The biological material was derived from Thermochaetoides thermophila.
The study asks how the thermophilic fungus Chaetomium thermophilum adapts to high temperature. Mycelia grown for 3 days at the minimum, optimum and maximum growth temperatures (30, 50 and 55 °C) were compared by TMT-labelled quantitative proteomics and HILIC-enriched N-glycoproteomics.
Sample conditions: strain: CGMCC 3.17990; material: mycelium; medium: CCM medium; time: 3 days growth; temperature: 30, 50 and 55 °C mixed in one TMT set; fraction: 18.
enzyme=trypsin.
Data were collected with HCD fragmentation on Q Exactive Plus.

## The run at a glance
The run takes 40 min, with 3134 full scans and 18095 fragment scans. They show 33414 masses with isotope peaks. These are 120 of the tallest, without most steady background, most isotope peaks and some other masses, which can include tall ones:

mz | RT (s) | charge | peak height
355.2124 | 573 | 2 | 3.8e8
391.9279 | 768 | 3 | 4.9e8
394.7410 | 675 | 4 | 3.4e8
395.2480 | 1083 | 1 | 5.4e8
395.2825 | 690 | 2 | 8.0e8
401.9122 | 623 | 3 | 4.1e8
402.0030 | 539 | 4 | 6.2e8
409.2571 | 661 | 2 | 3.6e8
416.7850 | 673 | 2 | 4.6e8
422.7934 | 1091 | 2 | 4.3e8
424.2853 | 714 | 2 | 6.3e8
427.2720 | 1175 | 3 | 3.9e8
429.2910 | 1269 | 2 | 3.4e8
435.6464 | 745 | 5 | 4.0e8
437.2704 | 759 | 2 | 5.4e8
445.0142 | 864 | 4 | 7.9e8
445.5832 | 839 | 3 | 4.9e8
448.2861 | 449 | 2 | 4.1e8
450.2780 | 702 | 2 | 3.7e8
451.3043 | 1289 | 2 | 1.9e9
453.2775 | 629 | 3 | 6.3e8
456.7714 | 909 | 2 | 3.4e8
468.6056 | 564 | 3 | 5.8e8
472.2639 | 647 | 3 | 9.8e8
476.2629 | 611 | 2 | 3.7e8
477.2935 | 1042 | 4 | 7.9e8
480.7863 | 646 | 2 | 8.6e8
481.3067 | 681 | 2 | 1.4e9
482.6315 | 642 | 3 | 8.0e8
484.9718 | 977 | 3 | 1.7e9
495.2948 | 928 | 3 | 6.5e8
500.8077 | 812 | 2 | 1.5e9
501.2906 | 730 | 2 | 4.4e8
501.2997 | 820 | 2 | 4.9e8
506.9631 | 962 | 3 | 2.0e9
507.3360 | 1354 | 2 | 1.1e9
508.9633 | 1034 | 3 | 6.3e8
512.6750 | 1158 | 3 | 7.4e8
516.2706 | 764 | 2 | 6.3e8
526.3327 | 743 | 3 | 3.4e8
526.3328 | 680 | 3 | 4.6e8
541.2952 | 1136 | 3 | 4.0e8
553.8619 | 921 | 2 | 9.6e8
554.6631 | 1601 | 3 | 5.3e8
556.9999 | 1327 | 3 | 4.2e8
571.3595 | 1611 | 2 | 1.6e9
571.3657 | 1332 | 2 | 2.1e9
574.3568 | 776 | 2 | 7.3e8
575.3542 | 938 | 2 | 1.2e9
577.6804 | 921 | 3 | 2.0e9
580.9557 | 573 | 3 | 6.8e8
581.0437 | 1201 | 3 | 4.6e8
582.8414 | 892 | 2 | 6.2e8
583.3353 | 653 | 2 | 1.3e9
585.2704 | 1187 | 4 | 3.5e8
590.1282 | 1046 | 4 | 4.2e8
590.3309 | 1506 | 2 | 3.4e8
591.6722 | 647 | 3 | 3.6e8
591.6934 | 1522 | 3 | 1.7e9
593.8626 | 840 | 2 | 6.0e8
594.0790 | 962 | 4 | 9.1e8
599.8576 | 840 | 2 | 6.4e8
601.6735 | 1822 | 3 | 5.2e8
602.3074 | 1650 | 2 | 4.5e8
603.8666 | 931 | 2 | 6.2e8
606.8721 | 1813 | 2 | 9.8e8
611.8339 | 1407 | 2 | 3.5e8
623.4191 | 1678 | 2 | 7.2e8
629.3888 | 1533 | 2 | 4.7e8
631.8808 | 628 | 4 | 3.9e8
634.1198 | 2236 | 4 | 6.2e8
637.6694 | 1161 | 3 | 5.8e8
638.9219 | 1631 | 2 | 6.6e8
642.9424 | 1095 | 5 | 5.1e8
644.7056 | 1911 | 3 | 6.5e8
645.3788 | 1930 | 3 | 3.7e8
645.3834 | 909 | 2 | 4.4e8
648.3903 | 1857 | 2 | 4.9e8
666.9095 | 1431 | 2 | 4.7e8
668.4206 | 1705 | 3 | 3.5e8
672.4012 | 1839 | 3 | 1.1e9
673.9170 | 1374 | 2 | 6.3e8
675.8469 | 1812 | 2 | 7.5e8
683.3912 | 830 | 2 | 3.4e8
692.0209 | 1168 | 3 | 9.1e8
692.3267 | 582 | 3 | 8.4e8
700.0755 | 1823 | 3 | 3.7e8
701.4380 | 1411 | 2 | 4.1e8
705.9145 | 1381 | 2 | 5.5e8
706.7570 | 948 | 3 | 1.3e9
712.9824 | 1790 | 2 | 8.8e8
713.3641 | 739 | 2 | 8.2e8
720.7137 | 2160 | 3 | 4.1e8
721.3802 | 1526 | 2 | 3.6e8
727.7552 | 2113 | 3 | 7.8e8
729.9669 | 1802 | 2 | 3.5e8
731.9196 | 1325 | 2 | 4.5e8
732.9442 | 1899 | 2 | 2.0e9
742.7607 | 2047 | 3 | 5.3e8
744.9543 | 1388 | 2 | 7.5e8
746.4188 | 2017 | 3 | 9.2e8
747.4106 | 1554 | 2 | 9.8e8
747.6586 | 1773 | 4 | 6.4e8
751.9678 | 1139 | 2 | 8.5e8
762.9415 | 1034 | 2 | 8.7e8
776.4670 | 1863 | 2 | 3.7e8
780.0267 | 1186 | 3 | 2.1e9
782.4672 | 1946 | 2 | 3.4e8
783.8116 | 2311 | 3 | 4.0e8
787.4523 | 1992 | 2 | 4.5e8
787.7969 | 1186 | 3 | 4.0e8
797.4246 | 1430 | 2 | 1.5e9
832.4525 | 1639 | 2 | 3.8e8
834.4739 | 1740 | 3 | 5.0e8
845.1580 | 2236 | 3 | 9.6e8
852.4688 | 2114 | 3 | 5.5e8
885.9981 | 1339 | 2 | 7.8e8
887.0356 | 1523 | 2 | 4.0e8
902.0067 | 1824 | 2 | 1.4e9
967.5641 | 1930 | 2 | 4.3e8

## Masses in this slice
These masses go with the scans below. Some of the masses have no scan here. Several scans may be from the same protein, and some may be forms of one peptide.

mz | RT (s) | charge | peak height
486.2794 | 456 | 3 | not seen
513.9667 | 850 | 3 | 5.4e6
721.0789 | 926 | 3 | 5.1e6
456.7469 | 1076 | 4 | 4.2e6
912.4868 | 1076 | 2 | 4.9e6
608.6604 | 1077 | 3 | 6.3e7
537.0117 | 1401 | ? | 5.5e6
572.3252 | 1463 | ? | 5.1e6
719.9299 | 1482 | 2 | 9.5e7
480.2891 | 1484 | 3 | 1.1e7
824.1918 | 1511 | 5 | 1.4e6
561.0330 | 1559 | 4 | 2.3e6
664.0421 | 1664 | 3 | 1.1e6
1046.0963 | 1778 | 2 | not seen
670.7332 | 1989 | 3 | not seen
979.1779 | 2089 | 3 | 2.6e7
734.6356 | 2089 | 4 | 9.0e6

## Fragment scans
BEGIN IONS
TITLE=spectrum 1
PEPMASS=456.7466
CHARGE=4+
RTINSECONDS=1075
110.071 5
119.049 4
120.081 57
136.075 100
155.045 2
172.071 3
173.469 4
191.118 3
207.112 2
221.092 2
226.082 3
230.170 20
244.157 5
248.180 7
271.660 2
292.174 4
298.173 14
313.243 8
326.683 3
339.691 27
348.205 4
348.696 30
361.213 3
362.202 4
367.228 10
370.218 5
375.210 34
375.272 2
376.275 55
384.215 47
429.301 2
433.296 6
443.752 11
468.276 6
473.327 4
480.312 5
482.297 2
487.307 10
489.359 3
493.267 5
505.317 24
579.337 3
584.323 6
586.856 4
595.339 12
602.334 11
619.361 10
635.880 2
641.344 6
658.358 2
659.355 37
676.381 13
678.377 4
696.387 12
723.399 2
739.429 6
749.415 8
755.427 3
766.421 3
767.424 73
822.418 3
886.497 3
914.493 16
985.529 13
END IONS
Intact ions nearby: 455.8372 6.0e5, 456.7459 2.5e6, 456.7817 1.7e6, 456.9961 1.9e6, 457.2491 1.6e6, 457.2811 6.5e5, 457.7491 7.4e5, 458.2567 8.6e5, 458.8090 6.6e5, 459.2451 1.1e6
Putative peptide: (tmt)-HIDTAFAYGNEK(tmt)
Estimated confidence: firm, 99%
Matched peaks:
- 376.28: y1+ +K(tmt)
- 505.32: y2+ +E
- 619.36: y3+ +N
- 676.38: y4+ +G
- 367.23: b1+ +(tmt)-H
- 480.31: b2+ +I
- 595.34: b3+ +D
- 298.17: b3++
- 696.39: b4+ +T
- 348.70: b4++
- 767.42: b5+ +A
- 384.22: b5++
- 914.49: b6+ +F
- 985.53: b7+ +A
- 493.27: b7++
- 487.31: y2-H2O+
- 244.16: y2-H2O++
- 602.33: y3-NH3+
- 659.36: y4-NH3+
- 822.42: y5-NH3+
- 678.38: b4-H2O+
- 339.69: b4-H2O++
- 749.42: b5-H2O+
- 375.21: b5-H2O++
- 739.43: a5+
- 886.50: a6+
- 172.07: int GN
- 221.09: int YG
- 110.07: immonium H
- 120.08: immonium F
- 136.08: immonium Y
- 230.17: intact tag

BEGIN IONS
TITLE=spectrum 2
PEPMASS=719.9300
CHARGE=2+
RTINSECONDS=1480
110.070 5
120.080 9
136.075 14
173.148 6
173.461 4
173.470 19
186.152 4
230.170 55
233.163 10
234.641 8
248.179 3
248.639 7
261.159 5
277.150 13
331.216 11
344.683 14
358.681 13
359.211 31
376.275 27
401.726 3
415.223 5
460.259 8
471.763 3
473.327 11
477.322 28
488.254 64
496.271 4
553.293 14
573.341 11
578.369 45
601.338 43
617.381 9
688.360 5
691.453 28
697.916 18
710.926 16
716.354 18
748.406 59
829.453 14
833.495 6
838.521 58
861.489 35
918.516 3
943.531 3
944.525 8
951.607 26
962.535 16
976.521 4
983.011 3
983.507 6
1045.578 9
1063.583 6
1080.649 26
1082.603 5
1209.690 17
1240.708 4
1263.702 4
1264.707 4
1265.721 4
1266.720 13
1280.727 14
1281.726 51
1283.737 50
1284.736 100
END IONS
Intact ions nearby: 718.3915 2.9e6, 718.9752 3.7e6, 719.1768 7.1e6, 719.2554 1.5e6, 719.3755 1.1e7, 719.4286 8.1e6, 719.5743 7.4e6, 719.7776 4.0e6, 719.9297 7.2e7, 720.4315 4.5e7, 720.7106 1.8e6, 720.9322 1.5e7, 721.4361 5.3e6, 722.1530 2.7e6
Putative peptide: (tmt)-EEIFLTTK(tmt)
Estimated confidence: firm, 99%
Matched peaks:
- 376.28: y1+ +K(tmt)
- 477.32: y2+ +T
- 578.37: y3+ +T
- 691.45: y4+ +L
- 838.52: y5+ +F
- 951.61: y6+ +I
- 1080.65: y7+ +E
- 359.21: b1+ +(tmt)-E
- 488.25: b2+ +E
- 601.34: b3+ +I
- 748.41: b4+ +F
- 861.49: b5+ +L
- 962.54: b6+ +T
- 1063.58: b7+ +T
- 944.53: b6-H2O+
- 1045.58: b7-H2O+
- 331.22: a1+
- 460.26: a2+
- 573.34: a3+
- 833.50: a5+
- 710.93: precursor-H2O++
- 233.16: int IF-CO
- 261.16: int IF
- 120.08: immonium F
- 230.17: intact tag

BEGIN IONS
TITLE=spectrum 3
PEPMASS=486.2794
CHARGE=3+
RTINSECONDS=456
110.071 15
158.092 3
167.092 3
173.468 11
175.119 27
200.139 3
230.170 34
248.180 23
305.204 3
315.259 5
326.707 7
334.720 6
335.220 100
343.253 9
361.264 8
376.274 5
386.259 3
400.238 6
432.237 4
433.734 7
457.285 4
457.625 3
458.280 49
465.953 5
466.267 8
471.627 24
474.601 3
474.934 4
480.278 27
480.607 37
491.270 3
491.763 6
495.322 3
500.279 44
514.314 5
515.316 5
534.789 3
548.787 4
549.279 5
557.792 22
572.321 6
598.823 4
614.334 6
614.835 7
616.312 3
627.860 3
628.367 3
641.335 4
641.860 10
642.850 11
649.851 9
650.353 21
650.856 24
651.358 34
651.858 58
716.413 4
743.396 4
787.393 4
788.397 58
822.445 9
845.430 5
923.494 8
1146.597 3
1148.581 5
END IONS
Putative peptide: (tmt)-LN(deam)NTDHK(tmt)R
Estimated confidence: good, 95%
Matched peaks:
- 175.12: y1+ +R
- 335.22: y3++ +HK(tmt)
- 500.28: y6++ +NTD
- 557.79: y7++ +N(deam)
- 343.25: b1+ +(tmt)-L
- 458.28: b2+ +N(deam)
- 572.32: b3+ +N
- 788.40: b5+ +TD
- 641.86: b7++ +HK(tmt)
- 158.09: y1-NH3+
- 326.71: y3-NH3++
- 491.27: y6-H2O++
- 491.76: y6-NH3++
- 548.79: y7-H2O++
- 549.28: y7-NH3++
- 315.26: a1+
- 480.28: precursor-H2O+++
- 480.61: precursor-NH3+++
- 495.32: int HK(tmt)
- 110.07: immonium H
- 230.17: intact tag

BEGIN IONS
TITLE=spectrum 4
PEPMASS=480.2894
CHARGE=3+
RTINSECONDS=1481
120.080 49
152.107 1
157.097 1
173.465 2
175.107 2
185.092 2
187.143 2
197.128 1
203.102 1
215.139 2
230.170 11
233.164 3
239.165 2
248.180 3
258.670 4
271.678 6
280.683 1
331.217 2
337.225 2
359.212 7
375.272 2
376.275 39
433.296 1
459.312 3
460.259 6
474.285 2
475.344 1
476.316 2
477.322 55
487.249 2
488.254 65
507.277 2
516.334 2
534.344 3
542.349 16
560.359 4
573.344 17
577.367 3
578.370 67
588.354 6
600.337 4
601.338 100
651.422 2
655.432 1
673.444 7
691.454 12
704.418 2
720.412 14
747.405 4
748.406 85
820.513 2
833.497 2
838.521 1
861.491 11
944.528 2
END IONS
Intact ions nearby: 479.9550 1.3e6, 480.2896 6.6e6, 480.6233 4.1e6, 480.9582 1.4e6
The same neutral mass as scan 2, in a different charge state and at about the same time. The peaks in common include scan 2's b3+, b4+, b5+, y1+, y2+, y3+, y4+ and y5+.
Putative peptide: (tmt)-EEIFLTTK(tmt)
Estimated confidence: firm, 99%
Matched peaks:
- 376.28: y1+ +K(tmt)
- 477.32: y2+ +T
- 239.17: y2++
- 578.37: y3+ +T
- 691.45: y4+ +L
- 838.52: y5+ +F
- 359.21: b1+ +(tmt)-E
- 488.25: b2+ +E
- 601.34: b3+ +I
- 748.41: b4+ +F
- 861.49: b5+ +L
- 459.31: y2-H2O+
- 560.36: y3-H2O+
- 280.68: y3-H2O++
- 673.44: y4-H2O+
- 337.23: y4-H2O++
- 820.51: y5-H2O+
- 944.53: b6-H2O+
- 331.22: a1+
- 460.26: a2+
- 573.34: a3+
- 720.41: a4+
- 833.50: a5+
- 474.29: precursor-H2O+++
- 175.11: int TT-CO
- 185.09: int TT-H2O
- 187.14: int LT-CO
- 197.13: int LT-H2O
- 203.10: int TT
- 215.14: int LT
- 120.08: immonium F
- 230.17: intact tag

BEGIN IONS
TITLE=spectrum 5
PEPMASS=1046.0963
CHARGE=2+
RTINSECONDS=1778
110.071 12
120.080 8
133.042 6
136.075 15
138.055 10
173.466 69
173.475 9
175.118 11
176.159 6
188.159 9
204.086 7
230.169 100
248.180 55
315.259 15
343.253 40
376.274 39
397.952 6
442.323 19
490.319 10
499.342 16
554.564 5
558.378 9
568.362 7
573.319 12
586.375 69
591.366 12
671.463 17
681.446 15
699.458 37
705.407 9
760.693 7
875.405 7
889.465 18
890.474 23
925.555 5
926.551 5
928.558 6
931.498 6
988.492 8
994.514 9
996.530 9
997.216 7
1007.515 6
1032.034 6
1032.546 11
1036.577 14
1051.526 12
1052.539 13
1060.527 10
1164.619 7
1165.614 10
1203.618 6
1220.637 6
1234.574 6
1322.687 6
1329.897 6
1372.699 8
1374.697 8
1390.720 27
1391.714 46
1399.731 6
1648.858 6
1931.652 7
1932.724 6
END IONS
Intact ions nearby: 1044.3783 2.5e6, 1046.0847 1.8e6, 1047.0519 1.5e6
Putative peptide: unknown

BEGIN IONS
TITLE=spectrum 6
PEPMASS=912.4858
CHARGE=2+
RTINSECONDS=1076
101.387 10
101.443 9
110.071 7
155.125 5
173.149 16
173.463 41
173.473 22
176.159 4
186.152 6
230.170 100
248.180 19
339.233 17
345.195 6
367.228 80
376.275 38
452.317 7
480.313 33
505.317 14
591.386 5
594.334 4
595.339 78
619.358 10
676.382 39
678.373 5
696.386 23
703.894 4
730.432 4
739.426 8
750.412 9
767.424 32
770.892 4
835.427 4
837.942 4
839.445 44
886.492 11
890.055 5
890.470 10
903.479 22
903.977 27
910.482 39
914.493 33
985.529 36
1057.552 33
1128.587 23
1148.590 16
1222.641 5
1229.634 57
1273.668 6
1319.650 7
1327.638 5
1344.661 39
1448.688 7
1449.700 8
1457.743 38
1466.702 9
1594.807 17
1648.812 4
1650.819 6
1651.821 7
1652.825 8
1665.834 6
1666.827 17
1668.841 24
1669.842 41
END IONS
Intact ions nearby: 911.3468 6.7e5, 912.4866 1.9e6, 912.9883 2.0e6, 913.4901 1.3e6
Same neutral mass as scan 1, at another charge and at about the same time. Shared peaks include that scan's b4+, b5+, b6+, b7+, y1+, y2+, y3+ and y4+.
Putative peptide: (tmt)-HIDTAFAYGNEK(tmt)
Estimated confidence: firm, 99%
Matched peaks:
- 376.28: y1+ +K(tmt)
- 505.32: y2+ +E
- 619.36: y3+ +N
- 676.38: y4+ +G
- 839.45: y5+ +Y
- 910.48: y6+ +A
- 1057.55: y7+ +F
- 1128.59: y8+ +A
- 1229.63: y9+ +T
- 1344.66: y10+ +D
- 1457.74: y11+ +I
- 367.23: b1+ +(tmt)-H
- 480.31: b2+ +I
- 595.34: b3+ +D
- 696.39: b4+ +T
- 767.42: b5+ +A
- 914.49: b6+ +F
- 985.53: b7+ +A
- 1148.59: b8+ +Y
- 1319.65: b10+ +GN
- 1448.69: b11+ +E
- 1327.64: y10-NH3+
- 678.37: b4-H2O+
- 339.23: a1+
- 452.32: a2+
- 739.43: a5+
- 886.49: a6+
- 903.48: precursor-H2O++
- 903.98: precursor-NH3++
- 110.07: immonium H
- 230.17: intact tag
- 1449.70: b11+ isotope

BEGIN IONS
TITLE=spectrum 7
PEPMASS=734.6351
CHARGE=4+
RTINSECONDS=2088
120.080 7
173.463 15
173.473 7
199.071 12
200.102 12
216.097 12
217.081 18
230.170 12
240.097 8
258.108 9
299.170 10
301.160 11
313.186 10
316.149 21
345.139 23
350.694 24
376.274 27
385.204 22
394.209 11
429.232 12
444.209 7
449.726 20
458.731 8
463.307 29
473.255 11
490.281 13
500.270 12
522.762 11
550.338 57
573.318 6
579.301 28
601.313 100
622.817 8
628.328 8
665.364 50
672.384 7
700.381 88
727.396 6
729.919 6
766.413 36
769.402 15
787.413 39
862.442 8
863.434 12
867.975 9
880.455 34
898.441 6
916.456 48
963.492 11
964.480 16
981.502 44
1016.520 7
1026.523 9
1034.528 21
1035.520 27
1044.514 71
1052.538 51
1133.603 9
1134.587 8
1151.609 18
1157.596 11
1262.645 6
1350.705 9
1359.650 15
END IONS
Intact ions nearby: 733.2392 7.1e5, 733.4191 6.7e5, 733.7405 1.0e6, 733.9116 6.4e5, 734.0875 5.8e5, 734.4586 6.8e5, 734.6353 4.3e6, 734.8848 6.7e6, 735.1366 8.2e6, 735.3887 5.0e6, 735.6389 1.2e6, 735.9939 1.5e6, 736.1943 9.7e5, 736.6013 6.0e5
Putative peptide: (tmt)-GDAQVSEQISDILAQVATNTDSSK(tmt)
Estimated confidence: firm, 99%
Matched peaks:
- 376.27: y1+ +K(tmt)
- 463.31: y2+ +S
- 550.34: y3+ +S
- 665.36: y4+ +D
- 766.41: y5+ +T
- 880.46: y6+ +N
- 981.50: y7+ +T
- 1052.54: y8+ +A
- 1151.61: y9+ +V
- 1350.71: y11+ +AQ
- 473.26: b3+ +(tmt)-GDA
- 601.31: b4+ +Q
- 700.38: b5+ +V
- 787.41: b6+ +S
- 916.46: b7+ +E
- 1044.51: b8+ +Q
- 1157.60: b9+ +I
- 1359.65: b11+ +SD
- 862.44: y6-H2O+
- 863.43: y6-NH3+
- 963.49: y7-H2O+
- 964.48: y7-NH3+
- 1034.53: y8-H2O+
- 1035.52: y8-NH3+
- 1133.60: y9-H2O+
- 1134.59: y9-NH3+
- 1262.65: y10-NH3+
- 769.40: b6-H2O+
- 898.44: b7-H2O+
- 573.32: a4+
- 672.38: a5+
- 1016.52: a8+
- 199.07: int SE-H2O
- 200.10: int AQ
- 216.10: int TN
- 217.08: int SE
- 240.10: int EQ-H2O
- 258.11: int EQ
- 299.17: int AQV
- 313.19: int LAQ
- 316.15: int VSE
- 345.14: int SEQ
- 429.23: int ISDI
- 444.21: int QVSE
- 230.17: intact tag

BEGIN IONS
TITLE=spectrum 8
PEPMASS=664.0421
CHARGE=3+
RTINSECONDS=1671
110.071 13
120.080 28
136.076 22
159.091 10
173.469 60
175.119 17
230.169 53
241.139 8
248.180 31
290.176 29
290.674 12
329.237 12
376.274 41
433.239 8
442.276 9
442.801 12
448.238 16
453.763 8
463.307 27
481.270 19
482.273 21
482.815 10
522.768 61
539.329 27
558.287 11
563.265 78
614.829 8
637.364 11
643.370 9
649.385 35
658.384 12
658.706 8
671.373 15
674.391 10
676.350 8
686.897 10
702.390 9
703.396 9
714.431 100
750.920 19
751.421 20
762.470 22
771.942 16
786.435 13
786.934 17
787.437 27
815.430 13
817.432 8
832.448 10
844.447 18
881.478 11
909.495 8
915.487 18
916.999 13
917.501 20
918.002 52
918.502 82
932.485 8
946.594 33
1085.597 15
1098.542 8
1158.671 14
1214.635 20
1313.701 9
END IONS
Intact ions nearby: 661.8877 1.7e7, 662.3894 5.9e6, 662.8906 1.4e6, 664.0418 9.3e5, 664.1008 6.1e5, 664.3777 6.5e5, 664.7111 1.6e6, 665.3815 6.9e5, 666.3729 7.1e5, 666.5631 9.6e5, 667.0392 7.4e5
Putative peptide: (tmt)-W(diox)DLRPDAILWSK(tmt)
Estimated confidence: good, 90%
Matched peaks:
- 376.27: y1+ +K(tmt)
- 463.31: y2+ +S
- 649.39: y3+ +W
- 762.47: y4+ +L
- 946.59: y6+ +AI
- 1158.67: y8+ +PD
- 714.43: y10++ +LR
- 771.94: y11++ +D
- 448.24: b1+ +(tmt)-W(diox)
- 563.27: b2+ +D
- 676.35: b3+ +L
- 832.45: b4+ +R
- 522.77: b6++ +PD
- 558.29: b7++ +A
- 614.83: b8++ +I
- 671.37: b9++ +L
- 815.43: b4-NH3+
- 1098.54: b7-NH3+
- 482.27: int DLRP
- 159.09: immonium W
- 230.17: intact tag

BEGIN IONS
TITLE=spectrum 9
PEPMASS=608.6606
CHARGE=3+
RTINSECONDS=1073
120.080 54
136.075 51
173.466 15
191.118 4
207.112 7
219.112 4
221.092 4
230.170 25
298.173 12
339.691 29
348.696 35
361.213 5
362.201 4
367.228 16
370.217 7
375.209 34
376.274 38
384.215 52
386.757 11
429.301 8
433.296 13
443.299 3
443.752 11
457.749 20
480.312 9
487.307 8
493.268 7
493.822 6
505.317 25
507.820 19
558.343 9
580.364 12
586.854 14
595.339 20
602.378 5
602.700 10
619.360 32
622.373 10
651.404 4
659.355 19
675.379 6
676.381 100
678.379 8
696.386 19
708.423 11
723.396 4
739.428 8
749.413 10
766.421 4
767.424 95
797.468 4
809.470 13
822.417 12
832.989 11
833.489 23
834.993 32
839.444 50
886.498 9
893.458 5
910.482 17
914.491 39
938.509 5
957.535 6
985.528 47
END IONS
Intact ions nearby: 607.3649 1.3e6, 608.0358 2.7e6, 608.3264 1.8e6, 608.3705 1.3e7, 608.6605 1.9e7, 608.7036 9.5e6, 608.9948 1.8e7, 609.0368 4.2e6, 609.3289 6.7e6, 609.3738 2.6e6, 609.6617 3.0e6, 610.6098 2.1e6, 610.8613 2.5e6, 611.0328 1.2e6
Same neutral mass as scan 1, in a different charge state and at about the same time. The peaks in common include scan 1's b5++, b6+, b7+, b7++, y1+, y2+, y3+ and y4+.
Putative peptide: (tmt)-HIDTAFAYGNEK(tmt)
Estimated confidence: firm, 99%
Matched peaks:
- 376.27: y1+ +K(tmt)
- 505.32: y2+ +E
- 619.36: y3+ +N
- 676.38: y4+ +G
- 839.44: y5+ +Y
- 910.48: y6+ +A
- 367.23: b1+ +(tmt)-H
- 480.31: b2+ +I
- 595.34: b3+ +D
- 298.17: b3++
- 696.39: b4+ +T
- 348.70: b4++
- 767.42: b5+ +A
- 384.22: b5++
- 914.49: b6+ +F
- 457.75: b6++
- 985.53: b7+ +A
- 493.27: b7++
- 487.31: y2-H2O+
- 659.36: y4-NH3+
- 822.42: y5-NH3+
- 893.46: y6-NH3+
- 678.38: b4-H2O+
- 339.69: b4-H2O++
- 749.41: b5-H2O+
- 375.21: b5-H2O++
- 739.43: a5+
- 886.50: a6+
- 957.54: a7+
- 191.12: int AF-CO
- 219.11: int AF
- 221.09: int YG
- 120.08: immonium F
- 136.08: immonium Y
- 230.17: intact tag
Another precursor seems to contribute: (tmt)-K(tmt)ANLETGAFGK(tmt) [z=3] - y2+ 433.30, y3+ 580.36, y4+ 651.40, y5+ 708.42, y6+ 809.47, y7+ 938.51

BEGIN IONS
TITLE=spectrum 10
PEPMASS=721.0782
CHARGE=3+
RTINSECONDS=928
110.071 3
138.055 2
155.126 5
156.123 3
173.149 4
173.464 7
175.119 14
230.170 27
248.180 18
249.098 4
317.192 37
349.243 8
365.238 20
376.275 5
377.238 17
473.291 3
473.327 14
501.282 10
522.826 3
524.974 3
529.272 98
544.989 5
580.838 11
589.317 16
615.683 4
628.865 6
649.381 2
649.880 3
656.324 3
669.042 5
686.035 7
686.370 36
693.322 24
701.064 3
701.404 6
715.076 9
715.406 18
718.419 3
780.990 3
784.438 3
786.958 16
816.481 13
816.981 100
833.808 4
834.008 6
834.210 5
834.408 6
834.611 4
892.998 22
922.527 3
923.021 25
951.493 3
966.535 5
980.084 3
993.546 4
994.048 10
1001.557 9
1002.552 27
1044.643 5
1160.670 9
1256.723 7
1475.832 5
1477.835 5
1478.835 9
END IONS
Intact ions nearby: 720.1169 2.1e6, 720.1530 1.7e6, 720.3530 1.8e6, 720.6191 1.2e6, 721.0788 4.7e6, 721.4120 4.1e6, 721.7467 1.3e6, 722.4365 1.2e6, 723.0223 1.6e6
Putative peptide: (tmt)-FPDK(tmt)VDK(tmt)DPDAAR
Estimated confidence: firm, 99%
Matched peaks:
- 175.12: y1+ +R
- 317.19: y3+ +AA
- 529.27: y5+ +PD
- 1001.56: y7+ +K(tmt)D
- 501.28: y7++
- 786.96: y10++ +K(tmt)VD
- 524.97: y10+++
- 893.00: y12++ +PD
- 377.24: b1+ +(tmt)-F
- 589.32: b3+ +PD
- 1160.67: b6+ +K(tmt)VD
- 580.84: b6++
- 816.98: b8++ +K(tmt)D
- 923.02: b10++ +PD
- 994.05: b12++ +AA
- 349.24: a1+
- 715.08: precursor-H2O+++
- 715.41: precursor-NH3+++
- 473.29: int DK(tmt)
- 784.44: int PDK(tmt)VD
- 230.17: intact tag

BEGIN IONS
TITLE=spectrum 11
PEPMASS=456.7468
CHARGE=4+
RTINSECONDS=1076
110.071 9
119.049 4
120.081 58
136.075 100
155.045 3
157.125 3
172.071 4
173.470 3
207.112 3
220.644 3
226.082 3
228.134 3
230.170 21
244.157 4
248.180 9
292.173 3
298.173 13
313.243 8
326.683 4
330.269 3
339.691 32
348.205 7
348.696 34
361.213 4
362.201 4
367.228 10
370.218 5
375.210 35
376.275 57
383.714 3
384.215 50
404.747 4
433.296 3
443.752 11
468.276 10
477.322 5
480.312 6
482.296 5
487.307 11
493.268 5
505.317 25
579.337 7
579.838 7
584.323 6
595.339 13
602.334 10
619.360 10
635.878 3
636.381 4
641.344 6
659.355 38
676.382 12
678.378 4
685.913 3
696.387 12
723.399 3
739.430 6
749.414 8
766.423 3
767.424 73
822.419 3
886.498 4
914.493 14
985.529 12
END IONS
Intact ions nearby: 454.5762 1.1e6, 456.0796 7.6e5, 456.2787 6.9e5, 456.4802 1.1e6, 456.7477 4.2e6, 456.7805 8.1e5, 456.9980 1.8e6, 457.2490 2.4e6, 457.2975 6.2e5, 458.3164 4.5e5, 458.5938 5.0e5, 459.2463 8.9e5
The same precursor as scan 1 and at about the same time. Shared peaks include that scan's b5++, b6+, b7+, b7++, y1+, y2+, y3+ and y4+.
Putative peptide: (tmt)-HIDTAFAYGNEK(tmt)
Estimated confidence: firm, 99%
Matched peaks:
- 376.28: y1+ +K(tmt)
- 505.32: y2+ +E
- 619.36: y3+ +N
- 676.38: y4+ +G
- 367.23: b1+ +(tmt)-H
- 480.31: b2+ +I
- 595.34: b3+ +D
- 298.17: b3++
- 696.39: b4+ +T
- 348.70: b4++
- 767.42: b5+ +A
- 384.22: b5++
- 914.49: b6+ +F
- 985.53: b7+ +A
- 493.27: b7++
- 487.31: y2-H2O+
- 244.16: y2-H2O++
- 602.33: y3-NH3+
- 659.36: y4-NH3+
- 822.42: y5-NH3+
- 678.38: b4-H2O+
- 339.69: b4-H2O++
- 749.41: b5-H2O+
- 375.21: b5-H2O++
- 739.43: a5+
- 886.50: a6+
- 172.07: int GN
- 110.07: immonium H
- 120.08: immonium F
- 136.08: immonium Y
- 230.17: intact tag

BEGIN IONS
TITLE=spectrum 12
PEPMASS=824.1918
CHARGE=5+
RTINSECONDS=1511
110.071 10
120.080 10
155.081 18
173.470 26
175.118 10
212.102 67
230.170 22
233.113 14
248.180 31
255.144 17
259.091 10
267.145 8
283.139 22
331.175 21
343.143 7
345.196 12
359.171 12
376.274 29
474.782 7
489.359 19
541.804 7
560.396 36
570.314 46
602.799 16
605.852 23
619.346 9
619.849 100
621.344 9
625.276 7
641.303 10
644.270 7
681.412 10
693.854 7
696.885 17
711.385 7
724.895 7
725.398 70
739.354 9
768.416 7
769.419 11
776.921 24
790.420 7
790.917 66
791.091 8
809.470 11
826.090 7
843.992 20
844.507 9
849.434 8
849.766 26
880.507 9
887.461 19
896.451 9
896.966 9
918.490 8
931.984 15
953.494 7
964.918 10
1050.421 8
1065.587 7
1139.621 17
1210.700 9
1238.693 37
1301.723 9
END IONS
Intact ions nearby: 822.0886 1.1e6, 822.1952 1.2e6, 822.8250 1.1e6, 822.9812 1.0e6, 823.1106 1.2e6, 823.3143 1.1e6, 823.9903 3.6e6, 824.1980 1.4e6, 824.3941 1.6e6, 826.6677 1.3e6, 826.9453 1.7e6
Putative peptide: no peptide assigned

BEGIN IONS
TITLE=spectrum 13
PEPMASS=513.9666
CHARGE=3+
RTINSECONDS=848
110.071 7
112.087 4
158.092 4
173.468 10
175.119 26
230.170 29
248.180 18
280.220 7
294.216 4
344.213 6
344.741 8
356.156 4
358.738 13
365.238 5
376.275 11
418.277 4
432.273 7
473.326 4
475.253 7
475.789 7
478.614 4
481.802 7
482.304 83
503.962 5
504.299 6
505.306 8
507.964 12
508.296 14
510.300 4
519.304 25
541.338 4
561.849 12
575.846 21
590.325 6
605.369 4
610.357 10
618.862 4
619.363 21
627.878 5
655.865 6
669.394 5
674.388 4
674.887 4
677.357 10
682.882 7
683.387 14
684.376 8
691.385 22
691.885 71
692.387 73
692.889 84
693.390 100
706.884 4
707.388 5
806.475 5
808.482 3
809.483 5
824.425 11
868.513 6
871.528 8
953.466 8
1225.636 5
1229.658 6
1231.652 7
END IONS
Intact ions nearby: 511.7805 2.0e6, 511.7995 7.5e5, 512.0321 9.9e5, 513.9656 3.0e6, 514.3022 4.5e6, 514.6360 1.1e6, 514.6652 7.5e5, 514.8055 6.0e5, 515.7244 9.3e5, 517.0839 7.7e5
Putative peptide: (tmt)-K(tmt)EFSSLSQR
Estimated confidence: firm, 99%
Matched peaks:
- 175.12: y1+ +R
- 590.33: y5+
- 677.36: y6+ +S
- 824.43: y7+ +F
- 953.47: y8+ +E
- 294.22: b1++ +(tmt)-K(tmt)
- 358.74: b2++ +E
- 432.27: b3++ +F
- 475.79: b4++ +S
- 519.30: b5++ +S
- 575.85: b6++ +L
- 619.36: b7++ +S
- 683.39: b8++ +Q
- 158.09: y1-NH3+
- 510.30: b5-H2O++
- 610.36: b7-H2O++
- 674.39: b8-H2O++
- 507.96: precursor-H2O+++
- 508.30: precursor-NH3+++
- 112.09: immonium R-NH3
- 230.17: intact tag
- 674.89: b8-H2O++ isotope

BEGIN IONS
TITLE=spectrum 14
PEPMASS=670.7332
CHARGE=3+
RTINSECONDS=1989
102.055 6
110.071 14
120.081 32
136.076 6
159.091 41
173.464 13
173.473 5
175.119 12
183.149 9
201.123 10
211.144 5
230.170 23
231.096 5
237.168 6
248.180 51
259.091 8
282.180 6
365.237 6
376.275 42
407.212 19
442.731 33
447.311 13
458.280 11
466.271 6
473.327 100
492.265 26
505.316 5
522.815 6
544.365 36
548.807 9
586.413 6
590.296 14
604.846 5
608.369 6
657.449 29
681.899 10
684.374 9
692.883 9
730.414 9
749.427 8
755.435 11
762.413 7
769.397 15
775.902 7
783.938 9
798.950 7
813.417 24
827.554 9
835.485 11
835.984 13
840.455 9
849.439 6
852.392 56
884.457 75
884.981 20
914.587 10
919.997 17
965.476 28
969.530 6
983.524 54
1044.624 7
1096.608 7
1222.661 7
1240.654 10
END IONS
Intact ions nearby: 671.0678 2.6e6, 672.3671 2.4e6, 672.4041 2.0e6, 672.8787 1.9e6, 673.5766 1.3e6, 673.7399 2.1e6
Putative peptide: (tmt)-DIPEEAVISGILAPK(tmt)
Estimated confidence: firm, 99%
Matched peaks:
- 376.28: y1+ +K(tmt)
- 473.33: y2+ +P
- 237.17: y2++
- 544.37: y3+ +A
- 657.45: y4+ +L
- 827.55: y6+ +GI
- 914.59: y7+ +S
- 458.28: b2+ +(tmt)-DI
- 684.37: b4+ +PE
- 813.42: b5+ +E
- 884.46: b6+ +A
- 983.52: b7+ +V
- 1096.61: b8+ +I
- 1240.65: b10+ +SG
- 282.18: int LAP
- 102.06: immonium E
- 230.17: intact tag

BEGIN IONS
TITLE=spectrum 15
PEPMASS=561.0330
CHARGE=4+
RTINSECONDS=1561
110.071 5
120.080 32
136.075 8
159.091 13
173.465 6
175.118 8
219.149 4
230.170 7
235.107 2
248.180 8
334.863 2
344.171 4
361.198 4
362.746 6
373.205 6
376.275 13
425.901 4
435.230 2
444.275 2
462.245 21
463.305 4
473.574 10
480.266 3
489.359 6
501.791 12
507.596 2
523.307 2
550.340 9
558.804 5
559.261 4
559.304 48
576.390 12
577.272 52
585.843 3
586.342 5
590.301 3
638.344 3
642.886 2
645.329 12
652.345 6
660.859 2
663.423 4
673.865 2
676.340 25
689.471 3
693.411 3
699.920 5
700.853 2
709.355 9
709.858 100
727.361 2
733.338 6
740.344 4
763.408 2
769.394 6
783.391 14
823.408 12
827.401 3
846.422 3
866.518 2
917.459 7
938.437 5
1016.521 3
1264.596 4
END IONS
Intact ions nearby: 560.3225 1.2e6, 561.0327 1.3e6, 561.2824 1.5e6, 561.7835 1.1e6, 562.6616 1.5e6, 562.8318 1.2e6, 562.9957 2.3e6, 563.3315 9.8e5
Putative peptide: (tmt)-K(tmt)HYDDWDFVDTWR
Estimated confidence: firm, 99%
Matched peaks:
- 175.12: y1+ +R
- 361.20: y2+ +W
- 462.25: y3+ +T
- 577.27: y4+ +D
- 676.34: y5+ +V
- 823.41: y6+ +F
- 938.44: y7+ +D
- 362.75: b2++ +(tmt)-K(tmt)H
- 444.28: b3++ +Y
- 501.79: b4++ +D
- 334.86: b4+++
- 559.30: b5++ +D
- 373.21: b5+++
- 652.35: b6++ +W
- 435.23: b6+++
- 709.86: b7++ +D
- 473.57: b7+++
- 783.39: b8++ +F
- 344.17: y2-NH3+
- 559.26: y4-H2O+
- 700.85: b7-H2O++
- 110.07: immonium H
- 120.08: immonium F
- 136.08: immonium Y
- 159.09: immonium W
- 230.17: intact tag

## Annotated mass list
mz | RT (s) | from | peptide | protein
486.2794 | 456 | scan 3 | (tmt)-LN(deam)NTDHK(tmt)R | Reductase-like protein (G0S725)
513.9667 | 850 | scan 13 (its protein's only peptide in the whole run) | (tmt)-K(tmt)EFSSLSQR | Uncharacterized protein (G0S0C0) (rests on one peptide)
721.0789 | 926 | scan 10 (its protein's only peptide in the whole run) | (tmt)-FPDK(tmt)VDK(tmt)DPDAAR | Dtdp-4-dehydrorhamnose reductase-like protein (G0S7S0) (rests on one peptide)
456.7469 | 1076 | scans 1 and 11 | (tmt)-HIDTAFAYGNEK(tmt) | Reductase-like protein (G0S725)
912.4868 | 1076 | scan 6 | (tmt)-HIDTAFAYGNEK(tmt) | Reductase-like protein (G0S725)
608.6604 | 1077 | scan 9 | (tmt)-HIDTAFAYGNEK(tmt) | Reductase-like protein (G0S725)
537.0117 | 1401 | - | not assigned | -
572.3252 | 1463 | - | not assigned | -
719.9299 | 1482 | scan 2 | (tmt)-EEIFLTTK(tmt) | Reductase-like protein (G0S725)
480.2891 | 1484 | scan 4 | (tmt)-EEIFLTTK(tmt) | Reductase-like protein (G0S725)
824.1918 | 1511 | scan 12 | not assigned | -
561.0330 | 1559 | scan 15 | (tmt)-K(tmt)HYDDWDFVDTWR | Reductase-like protein (G0S725)
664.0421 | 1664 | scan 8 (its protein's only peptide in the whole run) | (tmt)-W(diox)DLRPDAILWSK(tmt) | Chromatin modification-related protein EAF6 (G0SCB7) (rests on one peptide)
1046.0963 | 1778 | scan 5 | not assigned | -
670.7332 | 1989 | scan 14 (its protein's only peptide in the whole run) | (tmt)-DIPEEAVISGILAPK(tmt) | RAD52 homolog (G0SE80) (rests on one peptide)
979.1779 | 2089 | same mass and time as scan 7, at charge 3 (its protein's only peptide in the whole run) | (tmt)-GDAQVSEQISDILAQVATNTDSSK(tmt) | AP-1 complex subunit gamma (G0SGW9) (rests on one peptide)
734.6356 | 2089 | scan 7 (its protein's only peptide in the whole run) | (tmt)-GDAQVSEQISDILAQVATNTDSSK(tmt) | AP-1 complex subunit gamma (G0SGW9) (rests on one peptide)

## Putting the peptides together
- Scans 1, 2, 3, 4, 6, 9, 11 and 15: 4 peptides of Reductase-like protein (CTHT_0035900, G0S725, Chaetomium thermophilum). These scans cover residues 48-59, 73-88 and 123-135 of its 298 residues.